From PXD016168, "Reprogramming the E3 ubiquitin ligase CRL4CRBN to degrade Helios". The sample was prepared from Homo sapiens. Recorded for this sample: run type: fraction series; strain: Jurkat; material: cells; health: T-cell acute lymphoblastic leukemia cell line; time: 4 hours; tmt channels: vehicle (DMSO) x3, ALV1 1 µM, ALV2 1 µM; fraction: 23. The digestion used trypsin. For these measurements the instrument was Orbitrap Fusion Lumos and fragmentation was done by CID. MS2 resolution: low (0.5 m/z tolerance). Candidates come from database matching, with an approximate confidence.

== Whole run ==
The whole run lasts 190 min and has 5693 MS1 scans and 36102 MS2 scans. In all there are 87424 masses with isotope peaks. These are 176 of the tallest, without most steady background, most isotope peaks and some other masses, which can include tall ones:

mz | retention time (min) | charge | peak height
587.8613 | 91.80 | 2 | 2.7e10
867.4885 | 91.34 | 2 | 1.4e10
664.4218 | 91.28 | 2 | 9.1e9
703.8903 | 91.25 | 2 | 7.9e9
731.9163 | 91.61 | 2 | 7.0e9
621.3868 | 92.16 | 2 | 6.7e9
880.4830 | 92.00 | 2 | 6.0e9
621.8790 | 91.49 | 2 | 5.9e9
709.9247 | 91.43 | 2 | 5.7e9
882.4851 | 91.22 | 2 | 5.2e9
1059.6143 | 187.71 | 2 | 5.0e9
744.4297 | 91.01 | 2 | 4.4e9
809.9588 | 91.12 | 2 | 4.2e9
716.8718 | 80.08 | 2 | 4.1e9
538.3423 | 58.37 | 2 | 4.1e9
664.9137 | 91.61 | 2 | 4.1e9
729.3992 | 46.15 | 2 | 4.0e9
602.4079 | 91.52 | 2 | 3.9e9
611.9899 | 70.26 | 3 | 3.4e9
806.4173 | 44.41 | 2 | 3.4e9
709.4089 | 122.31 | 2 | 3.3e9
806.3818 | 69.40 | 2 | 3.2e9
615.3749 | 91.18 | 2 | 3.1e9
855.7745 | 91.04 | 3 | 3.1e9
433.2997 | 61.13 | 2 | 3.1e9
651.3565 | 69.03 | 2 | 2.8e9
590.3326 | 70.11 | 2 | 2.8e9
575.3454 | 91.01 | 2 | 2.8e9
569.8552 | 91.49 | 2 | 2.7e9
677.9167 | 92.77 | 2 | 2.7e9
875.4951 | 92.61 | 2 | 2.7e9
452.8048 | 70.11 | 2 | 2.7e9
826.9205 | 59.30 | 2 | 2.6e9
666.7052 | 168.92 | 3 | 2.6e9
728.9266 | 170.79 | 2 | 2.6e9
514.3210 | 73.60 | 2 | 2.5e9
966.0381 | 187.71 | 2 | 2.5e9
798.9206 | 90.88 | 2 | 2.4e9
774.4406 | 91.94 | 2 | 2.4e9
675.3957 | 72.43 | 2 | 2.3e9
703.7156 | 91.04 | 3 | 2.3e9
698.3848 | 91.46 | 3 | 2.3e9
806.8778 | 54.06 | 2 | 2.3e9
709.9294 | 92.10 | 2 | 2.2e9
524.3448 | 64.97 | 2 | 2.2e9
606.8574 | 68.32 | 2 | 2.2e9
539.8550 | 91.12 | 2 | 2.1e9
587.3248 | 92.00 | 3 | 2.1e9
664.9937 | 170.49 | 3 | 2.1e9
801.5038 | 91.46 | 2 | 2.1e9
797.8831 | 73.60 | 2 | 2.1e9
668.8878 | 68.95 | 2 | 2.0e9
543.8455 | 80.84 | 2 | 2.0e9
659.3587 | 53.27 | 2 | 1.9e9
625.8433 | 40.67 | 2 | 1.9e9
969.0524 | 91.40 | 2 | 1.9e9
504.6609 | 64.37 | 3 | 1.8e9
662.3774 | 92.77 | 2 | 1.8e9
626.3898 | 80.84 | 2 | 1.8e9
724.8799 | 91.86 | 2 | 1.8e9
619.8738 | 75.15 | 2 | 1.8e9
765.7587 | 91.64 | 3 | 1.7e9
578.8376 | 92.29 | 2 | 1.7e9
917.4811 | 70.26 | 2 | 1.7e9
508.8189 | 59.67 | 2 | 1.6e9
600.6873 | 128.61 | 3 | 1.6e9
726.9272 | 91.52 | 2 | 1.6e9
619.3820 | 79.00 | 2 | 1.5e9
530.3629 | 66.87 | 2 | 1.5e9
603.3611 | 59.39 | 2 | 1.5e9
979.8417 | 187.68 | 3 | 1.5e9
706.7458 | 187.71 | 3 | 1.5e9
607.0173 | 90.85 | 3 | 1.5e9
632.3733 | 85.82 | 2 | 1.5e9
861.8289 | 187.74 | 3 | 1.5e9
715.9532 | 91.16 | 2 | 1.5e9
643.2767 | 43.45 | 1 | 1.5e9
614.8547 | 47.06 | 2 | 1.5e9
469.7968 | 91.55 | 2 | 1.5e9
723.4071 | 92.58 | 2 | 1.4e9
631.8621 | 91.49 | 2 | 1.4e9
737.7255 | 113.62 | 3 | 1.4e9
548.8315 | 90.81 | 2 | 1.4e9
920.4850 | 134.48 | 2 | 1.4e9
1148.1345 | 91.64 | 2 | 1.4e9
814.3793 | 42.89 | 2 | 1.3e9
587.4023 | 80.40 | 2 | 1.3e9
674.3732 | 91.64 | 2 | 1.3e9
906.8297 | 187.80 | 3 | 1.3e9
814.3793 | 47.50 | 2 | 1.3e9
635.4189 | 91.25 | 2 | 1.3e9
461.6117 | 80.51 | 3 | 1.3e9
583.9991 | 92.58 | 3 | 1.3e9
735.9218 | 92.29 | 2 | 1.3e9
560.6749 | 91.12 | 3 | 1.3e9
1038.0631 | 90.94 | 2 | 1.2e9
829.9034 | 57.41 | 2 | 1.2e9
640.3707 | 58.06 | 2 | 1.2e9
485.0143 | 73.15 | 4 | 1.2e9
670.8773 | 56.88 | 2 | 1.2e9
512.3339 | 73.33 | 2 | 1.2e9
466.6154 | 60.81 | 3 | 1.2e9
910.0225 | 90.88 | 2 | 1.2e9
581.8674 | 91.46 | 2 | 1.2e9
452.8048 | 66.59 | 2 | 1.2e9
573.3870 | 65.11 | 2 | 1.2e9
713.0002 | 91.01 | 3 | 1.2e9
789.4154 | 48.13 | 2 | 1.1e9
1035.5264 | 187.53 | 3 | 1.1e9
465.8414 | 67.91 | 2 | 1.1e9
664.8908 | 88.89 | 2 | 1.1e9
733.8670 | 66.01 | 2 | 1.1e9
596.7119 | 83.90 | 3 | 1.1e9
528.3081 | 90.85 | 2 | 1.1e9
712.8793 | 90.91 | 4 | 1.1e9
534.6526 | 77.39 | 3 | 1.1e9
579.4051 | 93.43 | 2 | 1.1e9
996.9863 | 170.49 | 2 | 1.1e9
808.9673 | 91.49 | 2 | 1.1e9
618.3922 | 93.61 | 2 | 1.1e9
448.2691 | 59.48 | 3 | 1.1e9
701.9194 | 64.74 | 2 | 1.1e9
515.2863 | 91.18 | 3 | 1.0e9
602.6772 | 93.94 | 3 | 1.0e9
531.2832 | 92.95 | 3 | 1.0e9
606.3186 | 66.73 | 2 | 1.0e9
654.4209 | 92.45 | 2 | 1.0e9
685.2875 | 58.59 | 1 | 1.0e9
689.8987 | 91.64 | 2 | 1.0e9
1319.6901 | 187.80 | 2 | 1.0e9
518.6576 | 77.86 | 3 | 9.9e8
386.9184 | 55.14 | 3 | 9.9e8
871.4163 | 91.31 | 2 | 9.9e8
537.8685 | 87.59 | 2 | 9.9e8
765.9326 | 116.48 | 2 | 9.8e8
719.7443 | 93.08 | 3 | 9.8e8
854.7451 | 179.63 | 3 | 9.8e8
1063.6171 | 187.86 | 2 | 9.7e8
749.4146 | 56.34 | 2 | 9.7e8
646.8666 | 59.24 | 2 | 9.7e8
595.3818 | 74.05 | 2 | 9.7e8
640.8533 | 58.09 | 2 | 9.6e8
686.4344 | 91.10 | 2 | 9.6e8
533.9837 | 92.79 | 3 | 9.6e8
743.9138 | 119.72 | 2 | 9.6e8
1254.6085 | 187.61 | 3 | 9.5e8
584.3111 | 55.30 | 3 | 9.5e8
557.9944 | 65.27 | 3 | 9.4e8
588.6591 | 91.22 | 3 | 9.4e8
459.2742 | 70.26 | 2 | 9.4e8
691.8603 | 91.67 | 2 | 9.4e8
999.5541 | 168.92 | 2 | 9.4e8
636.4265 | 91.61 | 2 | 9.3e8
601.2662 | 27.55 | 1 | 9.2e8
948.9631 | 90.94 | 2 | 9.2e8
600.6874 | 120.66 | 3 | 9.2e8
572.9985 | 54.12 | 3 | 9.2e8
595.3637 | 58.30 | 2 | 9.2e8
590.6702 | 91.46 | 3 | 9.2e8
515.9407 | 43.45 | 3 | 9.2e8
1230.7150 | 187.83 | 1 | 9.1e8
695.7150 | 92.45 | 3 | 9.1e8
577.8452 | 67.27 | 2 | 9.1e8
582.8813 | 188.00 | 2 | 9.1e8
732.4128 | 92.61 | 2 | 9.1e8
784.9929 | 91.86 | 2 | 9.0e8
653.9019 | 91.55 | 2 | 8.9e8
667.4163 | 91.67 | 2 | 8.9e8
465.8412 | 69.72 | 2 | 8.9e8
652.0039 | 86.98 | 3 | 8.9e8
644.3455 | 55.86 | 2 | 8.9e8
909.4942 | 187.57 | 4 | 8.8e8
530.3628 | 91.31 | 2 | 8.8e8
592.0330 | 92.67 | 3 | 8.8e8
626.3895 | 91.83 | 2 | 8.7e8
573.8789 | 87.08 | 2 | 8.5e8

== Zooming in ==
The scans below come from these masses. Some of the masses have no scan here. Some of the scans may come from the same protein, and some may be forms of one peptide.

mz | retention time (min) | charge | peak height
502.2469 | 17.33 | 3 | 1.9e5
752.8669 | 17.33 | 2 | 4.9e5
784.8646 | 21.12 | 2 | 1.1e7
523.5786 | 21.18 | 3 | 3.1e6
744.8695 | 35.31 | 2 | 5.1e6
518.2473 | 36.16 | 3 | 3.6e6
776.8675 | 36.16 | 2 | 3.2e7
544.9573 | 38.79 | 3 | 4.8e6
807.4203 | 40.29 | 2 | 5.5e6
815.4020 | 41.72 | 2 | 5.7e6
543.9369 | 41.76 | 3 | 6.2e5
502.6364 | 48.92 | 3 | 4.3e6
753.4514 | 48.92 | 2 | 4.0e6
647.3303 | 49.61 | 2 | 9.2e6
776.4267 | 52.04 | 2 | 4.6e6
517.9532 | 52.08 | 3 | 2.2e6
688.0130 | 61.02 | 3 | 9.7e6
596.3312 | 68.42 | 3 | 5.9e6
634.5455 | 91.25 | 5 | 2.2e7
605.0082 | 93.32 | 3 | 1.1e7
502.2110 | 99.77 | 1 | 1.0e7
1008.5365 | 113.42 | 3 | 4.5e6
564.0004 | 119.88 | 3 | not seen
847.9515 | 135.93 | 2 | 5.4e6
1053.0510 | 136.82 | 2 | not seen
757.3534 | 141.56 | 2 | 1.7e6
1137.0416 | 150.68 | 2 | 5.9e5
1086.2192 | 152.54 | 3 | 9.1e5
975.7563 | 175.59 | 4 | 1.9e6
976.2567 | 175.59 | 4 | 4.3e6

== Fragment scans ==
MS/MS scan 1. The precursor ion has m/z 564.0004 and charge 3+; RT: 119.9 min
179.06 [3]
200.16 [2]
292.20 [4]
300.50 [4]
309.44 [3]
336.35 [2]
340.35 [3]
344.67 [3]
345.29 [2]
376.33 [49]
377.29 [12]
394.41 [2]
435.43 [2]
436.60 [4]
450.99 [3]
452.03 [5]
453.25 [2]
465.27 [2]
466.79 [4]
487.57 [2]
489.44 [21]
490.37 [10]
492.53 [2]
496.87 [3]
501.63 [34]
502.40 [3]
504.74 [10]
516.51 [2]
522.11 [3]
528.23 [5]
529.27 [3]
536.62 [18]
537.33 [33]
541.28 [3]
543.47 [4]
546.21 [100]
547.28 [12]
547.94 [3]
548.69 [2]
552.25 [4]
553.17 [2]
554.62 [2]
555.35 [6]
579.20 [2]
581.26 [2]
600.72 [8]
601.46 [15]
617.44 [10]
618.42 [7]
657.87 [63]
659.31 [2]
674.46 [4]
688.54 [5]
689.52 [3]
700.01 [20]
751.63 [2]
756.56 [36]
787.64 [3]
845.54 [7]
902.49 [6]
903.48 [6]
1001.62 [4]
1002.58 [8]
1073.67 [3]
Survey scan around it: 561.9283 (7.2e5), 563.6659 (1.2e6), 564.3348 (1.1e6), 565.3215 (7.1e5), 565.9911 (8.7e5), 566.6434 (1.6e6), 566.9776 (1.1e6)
First choice: not identified

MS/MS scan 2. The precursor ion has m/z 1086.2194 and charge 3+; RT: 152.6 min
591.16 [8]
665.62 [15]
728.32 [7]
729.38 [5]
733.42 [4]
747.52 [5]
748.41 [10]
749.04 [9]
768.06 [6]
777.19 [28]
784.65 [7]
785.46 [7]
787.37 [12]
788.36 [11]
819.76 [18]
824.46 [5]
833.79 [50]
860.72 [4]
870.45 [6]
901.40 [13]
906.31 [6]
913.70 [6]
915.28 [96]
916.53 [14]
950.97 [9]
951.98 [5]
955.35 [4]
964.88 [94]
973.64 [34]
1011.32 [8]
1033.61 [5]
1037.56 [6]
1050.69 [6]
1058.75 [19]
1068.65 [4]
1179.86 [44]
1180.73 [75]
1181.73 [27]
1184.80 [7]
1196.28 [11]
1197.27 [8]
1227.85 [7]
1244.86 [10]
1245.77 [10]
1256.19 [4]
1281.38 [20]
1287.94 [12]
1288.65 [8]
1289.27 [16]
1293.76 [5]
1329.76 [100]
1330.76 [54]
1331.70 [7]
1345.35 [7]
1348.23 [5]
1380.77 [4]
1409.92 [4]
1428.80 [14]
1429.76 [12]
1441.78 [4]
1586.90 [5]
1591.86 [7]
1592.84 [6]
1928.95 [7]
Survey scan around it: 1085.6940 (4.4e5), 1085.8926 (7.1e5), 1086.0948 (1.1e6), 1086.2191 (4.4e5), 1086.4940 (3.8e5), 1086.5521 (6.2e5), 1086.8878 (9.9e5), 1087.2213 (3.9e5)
First choice: [TMT6plex]-VTSTDHYFLSDGLYVPEDQLENQK[TMT6plex]
Estimated confidence: almost certain
Source protein: UPF0489 protein C5orf22 (C5orf22, Q49AR2)
Peak annotations: 747.52 y4; 860.72 y5; 1329.76 y9; 665.62 y9++; 1428.80 y10; 1591.86 y11; 733.42 b5; 870.45 b6; 1033.61 b7; 1180.73 b8; 1293.76 b9; 1380.77 b10; 748.41 b11++; 777.19 b12++; 833.79 b13++; 915.28 b14++; 964.88 b15++; 973.64 y15-H2O++; 768.06 b12-H2O++; 824.46 b13-H2O++; 1068.65 b17-H2O++; 1181.73 b8 isotope; 1330.76 y9 isotope; 1429.76 y10 isotope; 1592.84 y11 isotope

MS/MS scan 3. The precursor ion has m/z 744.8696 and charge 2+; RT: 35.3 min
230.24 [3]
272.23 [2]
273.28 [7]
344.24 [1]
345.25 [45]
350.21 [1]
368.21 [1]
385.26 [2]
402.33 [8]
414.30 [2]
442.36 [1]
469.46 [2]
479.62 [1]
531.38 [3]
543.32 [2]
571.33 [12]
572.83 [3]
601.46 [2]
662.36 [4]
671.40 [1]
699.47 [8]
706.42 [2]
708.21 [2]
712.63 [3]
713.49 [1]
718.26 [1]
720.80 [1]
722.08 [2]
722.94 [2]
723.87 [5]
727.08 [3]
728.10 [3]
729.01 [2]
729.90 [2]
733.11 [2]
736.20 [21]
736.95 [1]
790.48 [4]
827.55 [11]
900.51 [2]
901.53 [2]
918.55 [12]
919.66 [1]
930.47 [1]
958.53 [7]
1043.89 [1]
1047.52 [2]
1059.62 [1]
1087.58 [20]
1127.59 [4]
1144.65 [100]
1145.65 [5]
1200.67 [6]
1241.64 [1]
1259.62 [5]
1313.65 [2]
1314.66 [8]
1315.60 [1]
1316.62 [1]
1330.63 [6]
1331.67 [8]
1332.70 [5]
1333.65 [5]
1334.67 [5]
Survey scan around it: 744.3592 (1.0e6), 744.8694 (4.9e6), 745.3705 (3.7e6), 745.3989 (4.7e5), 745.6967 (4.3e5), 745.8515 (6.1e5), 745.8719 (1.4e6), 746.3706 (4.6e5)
First choice: [TMT6plex]-DPEQQMELNR
Estimated confidence: almost certain
Source protein: Low-density lipoprotein receptor class A domain-containing protein 4 (LDLRAD4, O15165)
Peak annotations: 402.33 y3; 531.38 y4; 662.36 y5; 790.48 y6; 918.55 y7; 1144.65 y9; 572.83 y9++; 345.25 b1; 571.33 b3; 699.47 b4; 827.55 b5; 958.53 b6; 1087.58 b7; 1200.67 b8; 1314.66 b9; 901.53 y7-NH3; 1127.59 y9-NH3; 414.30 a2; 543.32 a3; 736.20 prec-H2O++; 919.66 y7 isotope; 1145.65 y9 isotope; 1315.60 b9 isotope

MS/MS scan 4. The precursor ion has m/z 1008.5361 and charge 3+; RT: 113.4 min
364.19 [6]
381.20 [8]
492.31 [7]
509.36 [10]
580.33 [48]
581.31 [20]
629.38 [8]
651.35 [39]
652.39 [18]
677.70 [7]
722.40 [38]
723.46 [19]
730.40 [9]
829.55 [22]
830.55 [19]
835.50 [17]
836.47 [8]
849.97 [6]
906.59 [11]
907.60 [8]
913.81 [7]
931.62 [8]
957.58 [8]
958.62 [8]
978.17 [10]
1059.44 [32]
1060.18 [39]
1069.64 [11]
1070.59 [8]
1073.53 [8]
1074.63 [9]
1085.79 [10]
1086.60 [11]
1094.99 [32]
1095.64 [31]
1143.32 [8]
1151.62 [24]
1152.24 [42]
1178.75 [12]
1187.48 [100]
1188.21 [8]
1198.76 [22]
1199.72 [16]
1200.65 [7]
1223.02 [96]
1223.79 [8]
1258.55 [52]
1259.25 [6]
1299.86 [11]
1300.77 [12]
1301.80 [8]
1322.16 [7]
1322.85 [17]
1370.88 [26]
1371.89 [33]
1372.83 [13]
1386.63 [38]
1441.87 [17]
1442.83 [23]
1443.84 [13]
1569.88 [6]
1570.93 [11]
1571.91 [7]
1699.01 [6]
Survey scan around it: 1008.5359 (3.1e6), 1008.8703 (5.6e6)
First choice: [TMT6plex]-MYGDIFNATGGPEAAVGSALAPGATVK[TMT6plex]
Estimated confidence: about even
Source protein: Small integral membrane protein 32 (SMIM32, A0A1B0GUA5), if the peptide is right
Peak annotations: 1299.86 y12; 1370.88 y13; 1441.87 y14; 1570.93 y15; 629.38 y4-H2O; 1151.62 b22-H2O++; 1571.91 y15 isotope

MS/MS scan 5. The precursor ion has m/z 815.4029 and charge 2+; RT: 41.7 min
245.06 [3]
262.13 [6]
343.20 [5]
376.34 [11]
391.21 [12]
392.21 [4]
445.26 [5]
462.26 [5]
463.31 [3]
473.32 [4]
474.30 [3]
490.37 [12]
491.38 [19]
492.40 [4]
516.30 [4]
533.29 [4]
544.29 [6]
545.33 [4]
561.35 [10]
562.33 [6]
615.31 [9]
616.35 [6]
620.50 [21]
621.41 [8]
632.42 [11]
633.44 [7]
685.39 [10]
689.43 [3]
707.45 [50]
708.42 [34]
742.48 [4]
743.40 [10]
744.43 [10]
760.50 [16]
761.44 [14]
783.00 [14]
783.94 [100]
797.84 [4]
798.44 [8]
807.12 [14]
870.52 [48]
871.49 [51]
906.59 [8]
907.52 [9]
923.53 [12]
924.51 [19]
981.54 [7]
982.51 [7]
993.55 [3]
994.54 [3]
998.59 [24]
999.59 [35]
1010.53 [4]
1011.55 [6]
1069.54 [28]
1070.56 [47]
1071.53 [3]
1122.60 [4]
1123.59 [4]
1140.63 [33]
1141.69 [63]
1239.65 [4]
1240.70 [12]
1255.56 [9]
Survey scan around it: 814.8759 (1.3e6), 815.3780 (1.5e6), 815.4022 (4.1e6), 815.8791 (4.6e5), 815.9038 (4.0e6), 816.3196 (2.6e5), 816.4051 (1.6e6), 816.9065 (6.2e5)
First choice: FNEVAAQYSEDK[TMT6plex]
Estimated confidence: almost certain
Source protein: Peptidyl-prolyl cis-trans isomerase NIMA-interacting 4 (PIN4, Q9Y237)
Peak annotations: 376.34 y1; 491.38 y2; 620.50 y3; 707.45 y4; 870.52 y5; 998.59 y6; 1069.54 y7; 1140.63 y8; 1239.65 y9; 262.13 b2; 391.21 b3; 490.37 b4; 561.35 b5; 632.42 b6; 760.50 b7; 923.53 b8; 1010.53 b9; 689.43 y4-H2O; 981.54 y6-NH3; 245.06 b2-NH3; 544.29 b5-NH3; 615.31 b6-NH3; 743.40 b7-NH3; 906.59 b8-NH3; 993.55 b9-NH3; 462.26 a4; 533.29 a5; 392.21 b3 isotope; 492.40 y2 isotope; 621.41 y3 isotope

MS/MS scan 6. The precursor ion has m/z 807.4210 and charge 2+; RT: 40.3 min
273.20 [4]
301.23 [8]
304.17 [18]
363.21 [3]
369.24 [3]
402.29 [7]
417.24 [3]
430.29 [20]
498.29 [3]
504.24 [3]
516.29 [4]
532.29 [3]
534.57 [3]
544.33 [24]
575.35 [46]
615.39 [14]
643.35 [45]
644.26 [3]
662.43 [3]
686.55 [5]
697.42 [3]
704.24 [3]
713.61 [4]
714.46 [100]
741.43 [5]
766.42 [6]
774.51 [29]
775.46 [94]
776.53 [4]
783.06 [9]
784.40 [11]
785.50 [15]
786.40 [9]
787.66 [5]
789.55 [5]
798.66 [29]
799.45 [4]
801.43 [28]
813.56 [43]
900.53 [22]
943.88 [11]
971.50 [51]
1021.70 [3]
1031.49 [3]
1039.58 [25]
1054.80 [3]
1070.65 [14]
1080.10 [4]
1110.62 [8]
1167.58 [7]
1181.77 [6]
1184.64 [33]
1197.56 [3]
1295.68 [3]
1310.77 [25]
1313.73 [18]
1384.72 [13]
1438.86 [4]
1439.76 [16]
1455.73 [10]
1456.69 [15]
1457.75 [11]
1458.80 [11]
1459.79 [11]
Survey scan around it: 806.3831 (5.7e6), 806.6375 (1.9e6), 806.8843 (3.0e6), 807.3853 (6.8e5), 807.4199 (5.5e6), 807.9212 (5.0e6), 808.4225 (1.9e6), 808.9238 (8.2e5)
First choice: none found

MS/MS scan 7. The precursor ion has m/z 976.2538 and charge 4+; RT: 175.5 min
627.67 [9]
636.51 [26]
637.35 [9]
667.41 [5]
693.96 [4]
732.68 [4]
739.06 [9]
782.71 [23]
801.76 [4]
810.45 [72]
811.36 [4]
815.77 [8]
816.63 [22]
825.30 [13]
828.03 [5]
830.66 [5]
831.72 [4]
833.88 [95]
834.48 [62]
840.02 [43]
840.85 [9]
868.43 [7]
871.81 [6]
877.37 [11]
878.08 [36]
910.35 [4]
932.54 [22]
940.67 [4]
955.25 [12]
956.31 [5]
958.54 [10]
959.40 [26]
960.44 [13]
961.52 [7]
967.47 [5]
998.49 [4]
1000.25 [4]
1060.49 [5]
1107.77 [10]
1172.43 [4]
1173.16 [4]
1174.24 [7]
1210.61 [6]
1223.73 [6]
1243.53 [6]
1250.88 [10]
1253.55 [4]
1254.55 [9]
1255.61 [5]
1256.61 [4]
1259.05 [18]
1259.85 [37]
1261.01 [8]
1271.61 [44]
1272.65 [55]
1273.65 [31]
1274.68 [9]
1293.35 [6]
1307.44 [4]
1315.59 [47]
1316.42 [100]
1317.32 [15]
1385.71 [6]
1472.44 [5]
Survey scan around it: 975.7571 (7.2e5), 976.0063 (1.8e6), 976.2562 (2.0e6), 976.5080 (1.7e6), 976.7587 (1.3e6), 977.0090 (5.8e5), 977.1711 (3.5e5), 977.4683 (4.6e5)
First choice: [TMT6plex]-K[TMT6plex]PIC[Carbamidomethyl]Q[Deamidated]FLVESLHSSQMTALPNTPC[Carbamidomethyl]QNADVR via the M+1 peak
Estimated confidence: less likely
Competing matches: [TMT6plex]-K[TMT6plex]PIC[Carbamidomethyl]QFLVESLHSSQ[Deamidated]MTALPNTPC[Carbamidomethyl]QNADVR via the M+1 peak (less likely)
Source protein: Serine/threonine-protein kinase ATR (ATR, Q13535), if the peptide is right
Peak annotations, assuming the first: 959.40 y8; 1060.49 y9; 1271.61 y11; 636.51 y11++; 1000.25 b13++; 1107.77 b15++; 739.06 b15+++; 1173.16 b16++; 782.71 b16+++; 1223.73 b17++; 1259.05 b18++; 840.02 b18+++; 1315.59 b19++; 1253.55 y11-H2O; 1254.55 y11-NH3; 667.41 b2-NH3; 960.44 y8 isotope; 1255.61 y11-NH3 isotope

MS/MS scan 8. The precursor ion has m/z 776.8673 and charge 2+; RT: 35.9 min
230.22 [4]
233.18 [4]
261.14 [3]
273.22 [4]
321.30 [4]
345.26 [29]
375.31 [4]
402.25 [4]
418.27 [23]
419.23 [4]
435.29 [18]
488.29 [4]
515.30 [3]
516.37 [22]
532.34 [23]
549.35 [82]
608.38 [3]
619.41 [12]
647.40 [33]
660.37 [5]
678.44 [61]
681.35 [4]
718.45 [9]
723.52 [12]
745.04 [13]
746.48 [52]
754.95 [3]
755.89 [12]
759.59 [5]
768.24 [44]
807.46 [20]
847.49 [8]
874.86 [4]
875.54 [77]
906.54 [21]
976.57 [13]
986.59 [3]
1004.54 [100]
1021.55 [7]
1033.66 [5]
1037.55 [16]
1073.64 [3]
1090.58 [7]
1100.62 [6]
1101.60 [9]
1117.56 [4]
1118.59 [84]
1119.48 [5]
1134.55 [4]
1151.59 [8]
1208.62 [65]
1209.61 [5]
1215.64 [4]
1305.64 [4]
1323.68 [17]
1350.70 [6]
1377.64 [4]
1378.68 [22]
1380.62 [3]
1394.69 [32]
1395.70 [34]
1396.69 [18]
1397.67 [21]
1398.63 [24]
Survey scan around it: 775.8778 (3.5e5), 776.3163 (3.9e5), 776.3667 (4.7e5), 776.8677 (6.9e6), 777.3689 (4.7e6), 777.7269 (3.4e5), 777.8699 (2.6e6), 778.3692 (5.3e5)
First choice: [TMT6plex]-DGNMVEENPYR
Estimated confidence: almost certain
Source protein: tRNA (guanine(27)-N(2))-dimethyltransferase (TRMT1L, Q7Z2T5)
Peak annotations: 435.29 y3; 549.35 y4; 678.44 y5; 807.46 y6; 906.54 y7; 1037.55 y8; 1151.59 y9; 1208.62 y10; 345.26 b1; 402.25 b2; 516.37 b3; 647.40 b4; 746.48 b5; 875.54 b6; 1004.54 b7; 1118.59 b8; 1215.64 b9; 1378.68 b10; 321.30 y2-NH3; 418.27 y3-NH3; 532.34 y4-NH3; 660.37 y5-H2O; 1134.55 y9-NH3; 986.59 b7-H2O; 1100.62 b8-H2O; 1101.60 b8-NH3; 488.29 a3; 619.41 a4; 718.45 a5; 847.49 a6; 976.57 a7; 1090.58 a8; 1350.70 a10; 768.24 prec-H2O++; 419.23 y3-NH3 isotope; 1119.48 b8 isotope; 1209.61 y10 isotope

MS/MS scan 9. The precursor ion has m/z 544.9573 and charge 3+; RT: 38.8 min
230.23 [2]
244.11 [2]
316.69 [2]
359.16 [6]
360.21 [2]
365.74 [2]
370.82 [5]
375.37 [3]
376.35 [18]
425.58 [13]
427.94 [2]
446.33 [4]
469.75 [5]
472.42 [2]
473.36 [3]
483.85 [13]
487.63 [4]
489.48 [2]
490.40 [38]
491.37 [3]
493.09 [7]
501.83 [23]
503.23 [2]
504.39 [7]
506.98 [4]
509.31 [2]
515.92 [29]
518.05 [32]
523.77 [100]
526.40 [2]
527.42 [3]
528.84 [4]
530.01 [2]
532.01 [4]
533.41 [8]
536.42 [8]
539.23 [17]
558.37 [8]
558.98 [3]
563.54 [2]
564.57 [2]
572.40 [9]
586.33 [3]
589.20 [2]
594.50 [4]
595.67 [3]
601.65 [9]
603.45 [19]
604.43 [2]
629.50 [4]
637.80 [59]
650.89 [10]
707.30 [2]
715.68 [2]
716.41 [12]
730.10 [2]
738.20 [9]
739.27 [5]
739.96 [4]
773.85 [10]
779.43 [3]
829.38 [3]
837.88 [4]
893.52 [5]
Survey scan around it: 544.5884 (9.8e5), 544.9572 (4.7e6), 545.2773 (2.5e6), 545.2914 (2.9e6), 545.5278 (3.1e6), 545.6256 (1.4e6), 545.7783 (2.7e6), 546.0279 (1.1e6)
First choice: [TMT6plex]-SEWM[Oxidation]NHINK[TMT6plex]
Estimated confidence: almost certain
Source protein: Pleckstrin homology domain-containing family F member 2 (PLEKHF2, Q9H8W4)
Peak annotations: 376.35 y1; 490.40 y2; 603.45 y3; 370.82 y4++; 427.94 y5++; 594.50 y7++; 446.33 b2; 779.43 b4; 893.52 b5; 515.92 b6++; 572.40 b7++; 629.50 b8++; 539.23 prec-H2O+++; 491.37 y2 isotope

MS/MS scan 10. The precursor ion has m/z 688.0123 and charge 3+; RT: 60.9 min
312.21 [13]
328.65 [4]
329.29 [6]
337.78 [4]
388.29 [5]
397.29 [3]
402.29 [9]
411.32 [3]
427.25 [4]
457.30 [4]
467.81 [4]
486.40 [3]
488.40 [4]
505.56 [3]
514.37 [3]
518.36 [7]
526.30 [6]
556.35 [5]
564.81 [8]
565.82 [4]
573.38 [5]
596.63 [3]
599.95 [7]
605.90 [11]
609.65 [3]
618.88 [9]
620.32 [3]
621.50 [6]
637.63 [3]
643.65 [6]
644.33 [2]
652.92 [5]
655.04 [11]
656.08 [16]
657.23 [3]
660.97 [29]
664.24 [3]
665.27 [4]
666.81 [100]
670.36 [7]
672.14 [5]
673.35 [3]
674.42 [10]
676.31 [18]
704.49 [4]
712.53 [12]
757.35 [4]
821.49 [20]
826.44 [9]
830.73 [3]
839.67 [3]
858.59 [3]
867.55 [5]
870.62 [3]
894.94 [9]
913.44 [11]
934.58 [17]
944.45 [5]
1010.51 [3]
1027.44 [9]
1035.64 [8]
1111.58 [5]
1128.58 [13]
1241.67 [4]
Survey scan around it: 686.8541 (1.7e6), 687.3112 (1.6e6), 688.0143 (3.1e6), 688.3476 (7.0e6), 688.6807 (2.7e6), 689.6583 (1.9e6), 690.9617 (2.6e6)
First choice: [TMT6plex]-VPM[Oxidation]TFITNSNGEVDHR
Estimated confidence: almost certain
Source protein: Zinc finger protein 281 (ZNF281, Q9Y2X9)
Peak annotations: 312.21 y2; 427.25 y3; 526.30 y4; 712.53 y6; 826.44 y7; 913.44 y8; 457.30 y8++; 1027.44 y9; 514.37 y9++; 1128.58 y10; 564.81 y10++; 1241.67 y11; 621.50 y11++; 329.29 b1; 573.38 b3; 674.42 b4; 821.49 b5; 934.58 b6; 1035.64 b7; 618.88 b9++; 676.31 b10++; 704.49 b11++; 944.45 b15++; 1010.51 y9-NH3; 666.81 b10-H2O++

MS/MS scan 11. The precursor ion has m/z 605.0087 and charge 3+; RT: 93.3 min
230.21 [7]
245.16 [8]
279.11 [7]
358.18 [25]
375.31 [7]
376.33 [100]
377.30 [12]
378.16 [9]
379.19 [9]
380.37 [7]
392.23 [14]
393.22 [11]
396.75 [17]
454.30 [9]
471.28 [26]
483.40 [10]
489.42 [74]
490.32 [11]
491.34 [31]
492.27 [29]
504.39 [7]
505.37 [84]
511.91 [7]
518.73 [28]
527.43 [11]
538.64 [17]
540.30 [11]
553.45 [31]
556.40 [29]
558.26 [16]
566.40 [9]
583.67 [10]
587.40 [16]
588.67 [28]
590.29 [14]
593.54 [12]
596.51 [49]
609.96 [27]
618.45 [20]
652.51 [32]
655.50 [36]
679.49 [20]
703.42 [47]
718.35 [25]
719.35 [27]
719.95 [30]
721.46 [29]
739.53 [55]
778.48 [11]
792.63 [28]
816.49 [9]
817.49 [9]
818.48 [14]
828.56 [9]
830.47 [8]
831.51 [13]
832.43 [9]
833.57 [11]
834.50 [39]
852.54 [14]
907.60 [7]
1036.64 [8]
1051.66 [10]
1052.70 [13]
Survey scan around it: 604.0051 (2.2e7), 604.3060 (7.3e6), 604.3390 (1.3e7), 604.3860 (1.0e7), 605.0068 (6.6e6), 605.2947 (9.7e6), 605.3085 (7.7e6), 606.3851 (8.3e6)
First choice: [TMT6plex]-FNTVSESGTATLK[TMT6plex]
Estimated confidence: almost certain
Source protein: Uncharacterized protein C6orf132 (C6orf132, Q5T0Z8)
Peak annotations: 376.33 y1; 489.42 y2; 590.29 y3; 518.73 y8++; 491.34 b2; 778.48 b5; 907.60 b6; 1051.66 b8; 719.35 b12++ or y12++; 490.32 y2 isotope

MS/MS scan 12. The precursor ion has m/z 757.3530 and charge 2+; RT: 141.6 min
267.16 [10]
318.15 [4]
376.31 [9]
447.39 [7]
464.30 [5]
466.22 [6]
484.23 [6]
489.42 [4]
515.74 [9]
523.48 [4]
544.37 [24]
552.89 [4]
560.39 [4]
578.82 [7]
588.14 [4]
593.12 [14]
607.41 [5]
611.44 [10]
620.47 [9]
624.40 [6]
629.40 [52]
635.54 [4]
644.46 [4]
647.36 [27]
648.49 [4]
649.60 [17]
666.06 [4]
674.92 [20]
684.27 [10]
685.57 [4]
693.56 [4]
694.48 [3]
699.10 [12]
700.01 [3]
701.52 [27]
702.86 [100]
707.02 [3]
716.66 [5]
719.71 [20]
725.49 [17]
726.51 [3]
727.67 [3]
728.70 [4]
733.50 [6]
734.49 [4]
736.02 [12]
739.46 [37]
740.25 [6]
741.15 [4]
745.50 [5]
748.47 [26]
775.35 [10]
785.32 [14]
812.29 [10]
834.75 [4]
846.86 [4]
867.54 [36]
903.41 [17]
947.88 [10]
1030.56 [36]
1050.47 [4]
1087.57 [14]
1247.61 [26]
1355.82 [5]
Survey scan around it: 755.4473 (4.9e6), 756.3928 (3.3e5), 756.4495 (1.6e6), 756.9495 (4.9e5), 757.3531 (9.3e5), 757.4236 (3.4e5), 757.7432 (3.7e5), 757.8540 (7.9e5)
First choice: [TMT6plex]-AYFQQYGC[Carbamidomethyl]TF
Estimated confidence: almost certain
Source protein: GDP-L-fucose synthase (GFUS, Q13630)
Peak annotations: 267.16 y2; 484.23 y4; 647.36 y5; 775.35 y6; 903.41 y7; 1050.47 y8; 464.30 b2; 611.44 b3; 739.46 b4; 867.54 b5; 1030.56 b6; 1087.57 b7; 1247.61 b8; 466.22 y4-H2O; 748.47 prec-H2O++; 648.49 y5 isotope

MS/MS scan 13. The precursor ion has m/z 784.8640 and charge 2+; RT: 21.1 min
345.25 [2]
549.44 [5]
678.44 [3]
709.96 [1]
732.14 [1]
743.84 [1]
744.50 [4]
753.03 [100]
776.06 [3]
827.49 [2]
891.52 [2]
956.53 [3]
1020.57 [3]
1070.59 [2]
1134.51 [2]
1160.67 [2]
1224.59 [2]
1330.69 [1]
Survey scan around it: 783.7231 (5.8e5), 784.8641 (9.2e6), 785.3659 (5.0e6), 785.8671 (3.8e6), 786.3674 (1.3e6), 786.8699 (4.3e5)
Compared with scan 8, the neutral mass is about 15.99 Da heavier. Recurring here: scan 8's b1, y4 and y5. Shifted by that mass: that scan's b6 to 891.52, b7 to 1020.57, b8 to 1134.51, y10 to 1224.59.
First choice: [TMT6plex]-DGNM[Oxidation]VEENPYR
Estimated confidence: highly likely
Source protein: tRNA (guanine(27)-N(2))-dimethyltransferase (TRMT1L, Q7Z2T5)
Peak annotations: 549.44 y4; 678.44 y5; 1224.59 y10; 345.25 b1; 891.52 b6; 1020.57 b7; 1134.51 b8; 744.50 b5-H2O; 776.06 prec-H2O++

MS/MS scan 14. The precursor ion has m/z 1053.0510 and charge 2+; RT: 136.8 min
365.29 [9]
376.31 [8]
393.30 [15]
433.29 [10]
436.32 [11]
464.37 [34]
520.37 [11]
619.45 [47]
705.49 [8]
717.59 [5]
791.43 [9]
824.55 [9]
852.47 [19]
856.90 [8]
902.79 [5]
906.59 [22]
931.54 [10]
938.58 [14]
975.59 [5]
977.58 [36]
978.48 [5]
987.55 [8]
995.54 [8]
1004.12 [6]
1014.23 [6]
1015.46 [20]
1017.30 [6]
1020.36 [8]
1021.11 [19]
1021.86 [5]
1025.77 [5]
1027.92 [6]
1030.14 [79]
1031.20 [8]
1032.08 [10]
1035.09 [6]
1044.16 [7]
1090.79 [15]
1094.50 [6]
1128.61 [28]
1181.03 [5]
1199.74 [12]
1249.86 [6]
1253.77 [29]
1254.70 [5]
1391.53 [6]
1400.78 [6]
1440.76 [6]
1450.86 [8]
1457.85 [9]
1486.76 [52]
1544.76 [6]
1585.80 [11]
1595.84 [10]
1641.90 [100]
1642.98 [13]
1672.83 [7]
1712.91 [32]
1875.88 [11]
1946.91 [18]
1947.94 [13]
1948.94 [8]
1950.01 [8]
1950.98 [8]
First choice: [TMT6plex]-YAPSGFYIAS[Formyl]GDVSGK[TMT6plex]
Estimated confidence: highly likely
Source protein: WD repeat-containing protein 1 (WDR1, O75083)
Peak annotations: 376.31 y1; 433.29 y2; 520.37 y3; 619.45 y4; 791.43 y6; 906.59 y7; 977.58 y8; 1090.79 y9; 1253.77 y10; 1400.78 y11; 1457.85 y12; 1544.76 y13; 1641.90 y14; 1712.91 y15; 856.90 y15++; 393.30 b1; 464.37 b2; 705.49 b5; 852.47 b6; 1015.46 b7; 1128.61 b8; 1199.74 b9; 1486.76 b12; 1585.80 b13; 1672.83 b14; 717.59 y5-NH3; 1440.76 y12-NH3; 365.29 a1; 436.32 a2; 824.55 a6; 987.55 a7; 1044.16 prec-H2O++; 978.48 y8 isotope; 1254.70 y10 isotope; 1642.98 y14 isotope

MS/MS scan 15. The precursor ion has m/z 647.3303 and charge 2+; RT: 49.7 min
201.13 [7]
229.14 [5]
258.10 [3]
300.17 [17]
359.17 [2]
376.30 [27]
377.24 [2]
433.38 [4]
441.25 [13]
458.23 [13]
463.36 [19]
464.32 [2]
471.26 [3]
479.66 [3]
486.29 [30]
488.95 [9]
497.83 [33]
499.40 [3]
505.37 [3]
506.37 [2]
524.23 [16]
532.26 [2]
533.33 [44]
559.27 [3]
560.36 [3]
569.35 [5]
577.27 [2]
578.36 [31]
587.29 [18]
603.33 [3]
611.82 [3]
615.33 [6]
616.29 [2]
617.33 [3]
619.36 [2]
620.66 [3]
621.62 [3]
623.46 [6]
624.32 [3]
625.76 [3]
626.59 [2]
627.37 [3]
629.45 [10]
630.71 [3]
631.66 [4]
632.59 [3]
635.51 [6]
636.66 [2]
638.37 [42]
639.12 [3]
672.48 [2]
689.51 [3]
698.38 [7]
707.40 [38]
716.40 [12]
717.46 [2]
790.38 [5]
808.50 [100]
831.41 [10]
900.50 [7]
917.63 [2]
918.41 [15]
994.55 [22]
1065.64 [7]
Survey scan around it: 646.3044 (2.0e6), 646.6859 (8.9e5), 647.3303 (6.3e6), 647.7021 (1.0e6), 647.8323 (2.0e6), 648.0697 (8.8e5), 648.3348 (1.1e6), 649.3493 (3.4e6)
First choice: DIAWTEDSK[TMT6plex]
Estimated confidence: almost certain
Source protein: WD repeat-containing protein 1 (WDR1, O75083)
Peak annotations: 376.30 y1; 463.36 y2; 578.36 y3; 707.40 y4; 808.50 y5; 994.55 y6; 497.83 y6++; 1065.64 y7; 533.33 y7++; 229.14 b2; 300.17 b3; 486.29 b4; 587.29 b5; 716.40 b6; 831.41 b7; 918.41 b8; 560.36 y3-H2O; 689.51 y4-H2O; 790.38 y5-H2O; 488.95 y6-H2O++; 524.23 y7-H2O++; 569.35 b5-H2O; 698.38 b6-H2O; 900.50 b8-H2O; 201.13 a2; 458.23 a4; 638.37 prec-H2O++; 377.24 y1 isotope; 464.32 y2 isotope; 717.46 b6 isotope

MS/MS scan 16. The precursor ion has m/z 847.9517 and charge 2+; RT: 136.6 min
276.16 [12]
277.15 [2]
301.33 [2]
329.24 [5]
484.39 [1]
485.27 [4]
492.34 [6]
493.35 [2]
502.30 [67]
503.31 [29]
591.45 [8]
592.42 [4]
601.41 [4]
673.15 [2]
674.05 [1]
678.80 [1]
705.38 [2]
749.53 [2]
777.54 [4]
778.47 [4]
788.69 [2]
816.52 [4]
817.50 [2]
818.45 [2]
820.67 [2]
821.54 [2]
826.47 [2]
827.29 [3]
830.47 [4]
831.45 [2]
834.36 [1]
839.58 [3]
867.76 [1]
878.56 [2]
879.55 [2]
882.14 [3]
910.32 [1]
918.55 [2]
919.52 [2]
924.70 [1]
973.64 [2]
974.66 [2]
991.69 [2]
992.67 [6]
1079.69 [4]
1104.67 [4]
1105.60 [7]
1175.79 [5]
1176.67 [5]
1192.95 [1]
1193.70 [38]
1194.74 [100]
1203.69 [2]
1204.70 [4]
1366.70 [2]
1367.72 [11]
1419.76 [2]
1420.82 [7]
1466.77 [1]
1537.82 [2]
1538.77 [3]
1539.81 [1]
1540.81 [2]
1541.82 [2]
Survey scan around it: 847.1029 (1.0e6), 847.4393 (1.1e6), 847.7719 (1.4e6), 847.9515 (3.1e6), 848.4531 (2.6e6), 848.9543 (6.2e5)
First choice: [TMT6plex]-VYVWTLSDPETR
Estimated confidence: almost certain
Source protein: WD repeat-containing protein 1 (WDR1, O75083)
Peak annotations: 276.16 y2; 502.30 y4; 918.55 y8; 1104.67 y9; 1203.69 y10; 1366.70 y11; 329.24 b1; 492.34 b2; 591.45 b3; 777.54 b4; 878.56 b5; 991.69 b6; 1193.70 b8; 1419.76 b10; 485.27 y4-NH3; 973.64 b6-H2O; 1175.79 b8-H2O; 1176.67 b8-NH3; 301.33 a1; 493.35 b2 isotope; 503.31 y4 isotope

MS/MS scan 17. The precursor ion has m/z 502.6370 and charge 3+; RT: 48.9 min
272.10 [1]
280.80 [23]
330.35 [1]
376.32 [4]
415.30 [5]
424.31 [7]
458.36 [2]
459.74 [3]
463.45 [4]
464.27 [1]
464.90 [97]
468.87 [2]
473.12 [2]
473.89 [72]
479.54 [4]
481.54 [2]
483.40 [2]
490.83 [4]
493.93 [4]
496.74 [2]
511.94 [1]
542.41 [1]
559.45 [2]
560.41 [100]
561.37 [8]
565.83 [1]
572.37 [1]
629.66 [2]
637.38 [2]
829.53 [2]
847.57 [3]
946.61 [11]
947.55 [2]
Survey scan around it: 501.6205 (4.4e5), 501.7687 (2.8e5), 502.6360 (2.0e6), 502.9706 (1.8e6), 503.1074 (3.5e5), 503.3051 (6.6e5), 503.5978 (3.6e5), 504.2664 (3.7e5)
First choice: [TMT6plex]-STLSQTVPSK[TMT6plex]
Estimated confidence: highly likely
Source protein: Anillin (ANLN, Q9NQW6)
Peak annotations: 376.32 y1; 463.45 y2; 560.41 y3; 280.80 y3++; 847.57 b6; 424.31 b6++; 946.61 b7; 473.89 b7++; 479.54 y7-H2O++; 829.53 b6-H2O; 415.30 b6-H2O++; 464.90 b7-H2O++; 496.74 prec-H2O+++; 464.27 y2 isotope; 561.37 y3 isotope; 947.55 b7 isotope

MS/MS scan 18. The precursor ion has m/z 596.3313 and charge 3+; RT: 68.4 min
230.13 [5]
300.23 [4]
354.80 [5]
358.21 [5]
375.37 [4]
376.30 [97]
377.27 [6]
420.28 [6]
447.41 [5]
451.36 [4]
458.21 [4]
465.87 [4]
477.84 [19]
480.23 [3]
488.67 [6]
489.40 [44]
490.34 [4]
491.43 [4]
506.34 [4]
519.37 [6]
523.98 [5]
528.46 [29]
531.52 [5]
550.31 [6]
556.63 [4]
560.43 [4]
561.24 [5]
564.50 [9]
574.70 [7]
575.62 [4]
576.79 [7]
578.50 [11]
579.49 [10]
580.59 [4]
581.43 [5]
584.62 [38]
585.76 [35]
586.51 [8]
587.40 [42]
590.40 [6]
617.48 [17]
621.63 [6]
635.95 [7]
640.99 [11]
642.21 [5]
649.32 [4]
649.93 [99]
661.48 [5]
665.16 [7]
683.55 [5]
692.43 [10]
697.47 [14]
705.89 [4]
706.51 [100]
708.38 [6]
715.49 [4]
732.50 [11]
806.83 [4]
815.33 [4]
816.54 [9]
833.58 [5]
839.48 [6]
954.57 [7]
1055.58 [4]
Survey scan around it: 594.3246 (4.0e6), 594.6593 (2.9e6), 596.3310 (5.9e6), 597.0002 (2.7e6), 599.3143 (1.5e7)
First choice: [TMT6plex]-HLVEMDTDQLK[TMT6plex]
Estimated confidence: almost certain
Source protein: Serine/threonine-protein kinase ATR (ATR, Q13535)
Peak annotations: 376.30 y1; 489.40 y2; 617.48 y3; 732.50 y4; 833.58 y5; 708.38 b4; 354.80 b4++; 839.48 b5; 420.28 b5++; 954.57 b6; 477.84 b6++; 1055.58 b7; 528.46 b7++; 649.93 b9++; 706.51 b10++; 715.49 y4-NH3; 816.54 y5-NH3; 640.99 b9-H2O++; 697.47 b10-H2O++; 377.27 y1 isotope; 490.34 y2 isotope

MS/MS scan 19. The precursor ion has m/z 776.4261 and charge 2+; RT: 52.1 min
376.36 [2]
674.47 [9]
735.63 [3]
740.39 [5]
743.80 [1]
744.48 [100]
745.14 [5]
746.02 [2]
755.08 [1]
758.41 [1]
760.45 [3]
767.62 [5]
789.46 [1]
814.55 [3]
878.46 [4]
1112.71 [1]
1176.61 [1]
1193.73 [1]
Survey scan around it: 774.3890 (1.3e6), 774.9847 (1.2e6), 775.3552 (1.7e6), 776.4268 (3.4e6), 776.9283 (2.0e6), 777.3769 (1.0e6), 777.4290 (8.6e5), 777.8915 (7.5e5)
First choice: [TMT6plex]-EGSM[Oxidation]IDANLK[TMT6plex]
Estimated confidence: highly likely
Source protein: Conserved oligomeric Golgi complex subunit 4 (COG4, Q9H9E3)
Peak annotations: 376.36 y1; 674.47 y4; 878.46 b6; 767.62 prec-H2O++

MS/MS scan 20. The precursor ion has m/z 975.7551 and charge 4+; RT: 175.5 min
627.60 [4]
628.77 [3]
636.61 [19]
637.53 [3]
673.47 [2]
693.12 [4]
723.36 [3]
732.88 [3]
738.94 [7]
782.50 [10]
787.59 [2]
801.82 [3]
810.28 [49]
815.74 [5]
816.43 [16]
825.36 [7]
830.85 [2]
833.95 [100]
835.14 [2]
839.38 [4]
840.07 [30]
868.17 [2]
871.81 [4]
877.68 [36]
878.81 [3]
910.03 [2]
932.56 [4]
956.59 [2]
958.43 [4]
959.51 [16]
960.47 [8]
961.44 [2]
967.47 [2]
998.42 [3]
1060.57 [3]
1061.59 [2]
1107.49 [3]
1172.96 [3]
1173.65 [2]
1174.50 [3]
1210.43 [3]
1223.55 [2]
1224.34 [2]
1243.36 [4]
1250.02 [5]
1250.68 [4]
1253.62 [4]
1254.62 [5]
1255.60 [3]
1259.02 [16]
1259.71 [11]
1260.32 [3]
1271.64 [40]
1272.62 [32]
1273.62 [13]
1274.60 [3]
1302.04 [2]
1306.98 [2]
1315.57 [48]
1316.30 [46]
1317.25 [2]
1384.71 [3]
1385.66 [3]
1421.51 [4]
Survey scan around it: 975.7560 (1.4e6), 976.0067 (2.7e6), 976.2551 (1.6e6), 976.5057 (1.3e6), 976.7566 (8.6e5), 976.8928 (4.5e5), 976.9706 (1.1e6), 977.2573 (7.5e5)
First choice: [TMT6plex]-K[TMT6plex]PIC[Carbamidomethyl]QFLVESLHSSQMTALPNTPC[Carbamidomethyl]QNADVR
Estimated confidence: highly likely
Source protein: Serine/threonine-protein kinase ATR (ATR, Q13535)
Peak annotations: 959.51 y8; 1060.57 y9; 1174.50 y10; 1271.64 y11; 636.61 y11++; 1384.71 y12; 782.50 b16+++; 1259.02 b18++; 1315.57 b19++; 1253.62 y11-H2O; 960.47 y8 isotope; 1061.59 y9 isotope; 1272.62 y11 isotope; 1385.66 y12 isotope

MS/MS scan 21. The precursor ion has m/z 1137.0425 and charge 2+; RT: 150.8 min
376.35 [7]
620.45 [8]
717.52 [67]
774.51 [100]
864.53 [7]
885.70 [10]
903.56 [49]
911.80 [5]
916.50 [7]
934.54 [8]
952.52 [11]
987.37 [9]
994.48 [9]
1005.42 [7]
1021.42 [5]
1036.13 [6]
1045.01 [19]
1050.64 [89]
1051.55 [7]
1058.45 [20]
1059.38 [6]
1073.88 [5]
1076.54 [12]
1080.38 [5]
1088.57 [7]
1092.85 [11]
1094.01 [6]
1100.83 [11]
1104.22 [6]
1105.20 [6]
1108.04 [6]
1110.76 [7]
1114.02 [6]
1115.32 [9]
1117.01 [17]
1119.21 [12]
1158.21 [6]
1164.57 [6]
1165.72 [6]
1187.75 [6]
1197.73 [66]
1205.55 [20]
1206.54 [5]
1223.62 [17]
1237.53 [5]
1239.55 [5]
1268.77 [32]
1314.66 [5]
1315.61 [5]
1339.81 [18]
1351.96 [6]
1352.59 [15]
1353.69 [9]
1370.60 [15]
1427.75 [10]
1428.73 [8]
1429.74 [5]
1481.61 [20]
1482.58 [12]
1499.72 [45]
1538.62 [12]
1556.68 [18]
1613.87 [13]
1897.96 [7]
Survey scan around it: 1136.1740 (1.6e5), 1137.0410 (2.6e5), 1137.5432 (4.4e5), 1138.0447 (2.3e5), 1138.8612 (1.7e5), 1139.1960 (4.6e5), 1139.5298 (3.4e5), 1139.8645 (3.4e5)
First choice: LATGSDDNC[Carbamidomethyl]AAFFEGPPFK[TMT6plex]
Estimated confidence: almost certain
Source protein: WD repeat-containing protein 1 (WDR1, O75083)
Peak annotations: 376.35 y1; 620.45 y3; 717.52 y4; 774.51 y5; 903.56 y6; 1050.64 y7; 1197.73 y8; 1268.77 y9; 1339.81 y10; 1613.87 y12; 994.48 y16++; 1045.01 y17++; 934.54 b9; 1005.42 b10; 1076.54 b11; 1223.62 b12; 1370.60 b13; 1556.68 b15; 1897.96 b18; 1036.13 y17-H2O++; 916.50 b9-H2O; 987.37 b10-H2O; 1058.45 b11-H2O; 1205.55 b12-H2O; 1352.59 b13-H2O; 1481.61 b14-H2O; 1538.62 b15-H2O; 1499.72 b14 or y11; 1051.55 y7 isotope; 1353.69 b13-H2O isotope; 1482.58 b14-H2O isotope

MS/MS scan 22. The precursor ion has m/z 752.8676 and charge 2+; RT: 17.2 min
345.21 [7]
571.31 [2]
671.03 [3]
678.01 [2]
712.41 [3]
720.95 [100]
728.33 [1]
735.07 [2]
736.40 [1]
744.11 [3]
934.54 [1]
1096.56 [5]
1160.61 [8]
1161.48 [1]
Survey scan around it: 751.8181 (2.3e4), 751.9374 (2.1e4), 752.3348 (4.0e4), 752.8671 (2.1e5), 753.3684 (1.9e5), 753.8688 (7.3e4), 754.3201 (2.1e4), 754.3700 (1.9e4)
Relative to scan 3, the neutral mass is about 16.00 Da heavier. The peaks in common include scan 3's b1 and b3. Shifted by that mass: that scan's y9 to 1160.61.
First choice: [TMT6plex]-DPEQQM[Oxidation]ELNR
Estimated confidence: highly likely
Source protein: Low-density lipoprotein receptor class A domain-containing protein 4 (LDLRAD4, O15165)
Peak annotations: 1160.61 y9; 345.21 b1; 571.31 b3; 744.11 prec-H2O++; 1161.48 y9 isotope

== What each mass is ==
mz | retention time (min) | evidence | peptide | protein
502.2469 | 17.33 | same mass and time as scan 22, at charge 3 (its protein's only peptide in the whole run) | [TMT6plex]-DPEQQM[Oxidation]ELNR | LDLRAD4 (rests on one peptide)
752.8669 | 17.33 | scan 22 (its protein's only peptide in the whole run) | [TMT6plex]-DPEQQM[Oxidation]ELNR | LDLRAD4 (rests on one peptide)
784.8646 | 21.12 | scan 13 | [TMT6plex]-DGNM[Oxidation]VEENPYR | TRMT1L
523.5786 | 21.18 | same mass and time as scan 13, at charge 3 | [TMT6plex]-DGNM[Oxidation]VEENPYR | TRMT1L
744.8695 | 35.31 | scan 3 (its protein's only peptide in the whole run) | [TMT6plex]-DPEQQMELNR | LDLRAD4 (rests on one peptide)
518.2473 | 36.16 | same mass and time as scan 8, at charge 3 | [TMT6plex]-DGNMVEENPYR | TRMT1L
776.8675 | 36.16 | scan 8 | [TMT6plex]-DGNMVEENPYR | TRMT1L
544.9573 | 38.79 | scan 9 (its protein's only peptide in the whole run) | [TMT6plex]-SEWM[Oxidation]NHINK[TMT6plex] | PLEKHF2 (rests on one peptide)
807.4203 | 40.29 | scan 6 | unknown | -
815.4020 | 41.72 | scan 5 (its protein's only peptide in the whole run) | FNEVAAQYSEDK[TMT6plex] | PIN4 (rests on one peptide)
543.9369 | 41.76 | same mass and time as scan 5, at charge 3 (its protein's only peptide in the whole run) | FNEVAAQYSEDK[TMT6plex] | PIN4 (rests on one peptide)
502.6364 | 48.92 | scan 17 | [TMT6plex]-STLSQTVPSK[TMT6plex] | ANLN
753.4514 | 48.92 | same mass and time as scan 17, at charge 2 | [TMT6plex]-STLSQTVPSK[TMT6plex] | ANLN
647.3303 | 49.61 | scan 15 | DIAWTEDSK[TMT6plex] | WDR1
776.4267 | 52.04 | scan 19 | [TMT6plex]-EGSM[Oxidation]IDANLK[TMT6plex] | COG4
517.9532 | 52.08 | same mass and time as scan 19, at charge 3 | [TMT6plex]-EGSM[Oxidation]IDANLK[TMT6plex] | COG4
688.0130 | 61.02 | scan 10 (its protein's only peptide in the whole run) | [TMT6plex]-VPM[Oxidation]TFITNSNGEVDHR | ZNF281 (rests on one peptide)
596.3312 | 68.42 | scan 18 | [TMT6plex]-HLVEMDTDQLK[TMT6plex] | ATR
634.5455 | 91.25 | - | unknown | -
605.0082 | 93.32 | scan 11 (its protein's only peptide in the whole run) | [TMT6plex]-FNTVSESGTATLK[TMT6plex] | C6orf132 (rests on one peptide)
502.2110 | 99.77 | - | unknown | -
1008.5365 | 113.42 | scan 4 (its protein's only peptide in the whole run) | [TMT6plex]-MYGDIFNATGGPEAAVGSALAPGATVK[TMT6plex] (uncertain) | SMIM32, if the peptide is right (rests on one peptide)
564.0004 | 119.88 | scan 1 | unknown | -
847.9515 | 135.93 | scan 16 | [TMT6plex]-VYVWTLSDPETR | WDR1
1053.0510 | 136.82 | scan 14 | [TMT6plex]-YAPSGFYIAS[Formyl]GDVSGK[TMT6plex] | WDR1
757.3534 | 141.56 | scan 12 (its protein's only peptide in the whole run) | [TMT6plex]-AYFQQYGC[Carbamidomethyl]TF | GFUS (rests on one peptide)
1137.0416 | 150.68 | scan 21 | LATGSDDNC[Carbamidomethyl]AAFFEGPPFK[TMT6plex] | WDR1
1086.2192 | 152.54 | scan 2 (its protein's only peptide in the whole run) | [TMT6plex]-VTSTDHYFLSDGLYVPEDQLENQK[TMT6plex] | C5orf22 (rests on one peptide)
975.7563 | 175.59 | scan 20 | [TMT6plex]-K[TMT6plex]PIC[Carbamidomethyl]QFLVESLHSSQMTALPNTPC[Carbamidomethyl]QNADVR | ATR
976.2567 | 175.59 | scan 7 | [TMT6plex]-K[TMT6plex]PIC[Carbamidomethyl]Q[Deamidated]FLVESLHSSQMTALPNTPC[Carbamidomethyl]QNADVR via the M+1 peak (only a guess) | ATR, if the peptide is right

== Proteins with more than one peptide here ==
- Scans 14, 15, 16 and 21: 4 peptides of WD repeat-containing protein 1 (WDR1, O75083). These scans cover residues 66-81, 107-115, 162-180 and 556-567 of its 606 residues.
- Scans 18 and 20: 2 peptides of Serine/threonine-protein kinase ATR (ATR, Q13535). These scans cover residues 279-289 and 931-960 of its 2644 residues. Scan 7 may belong here too.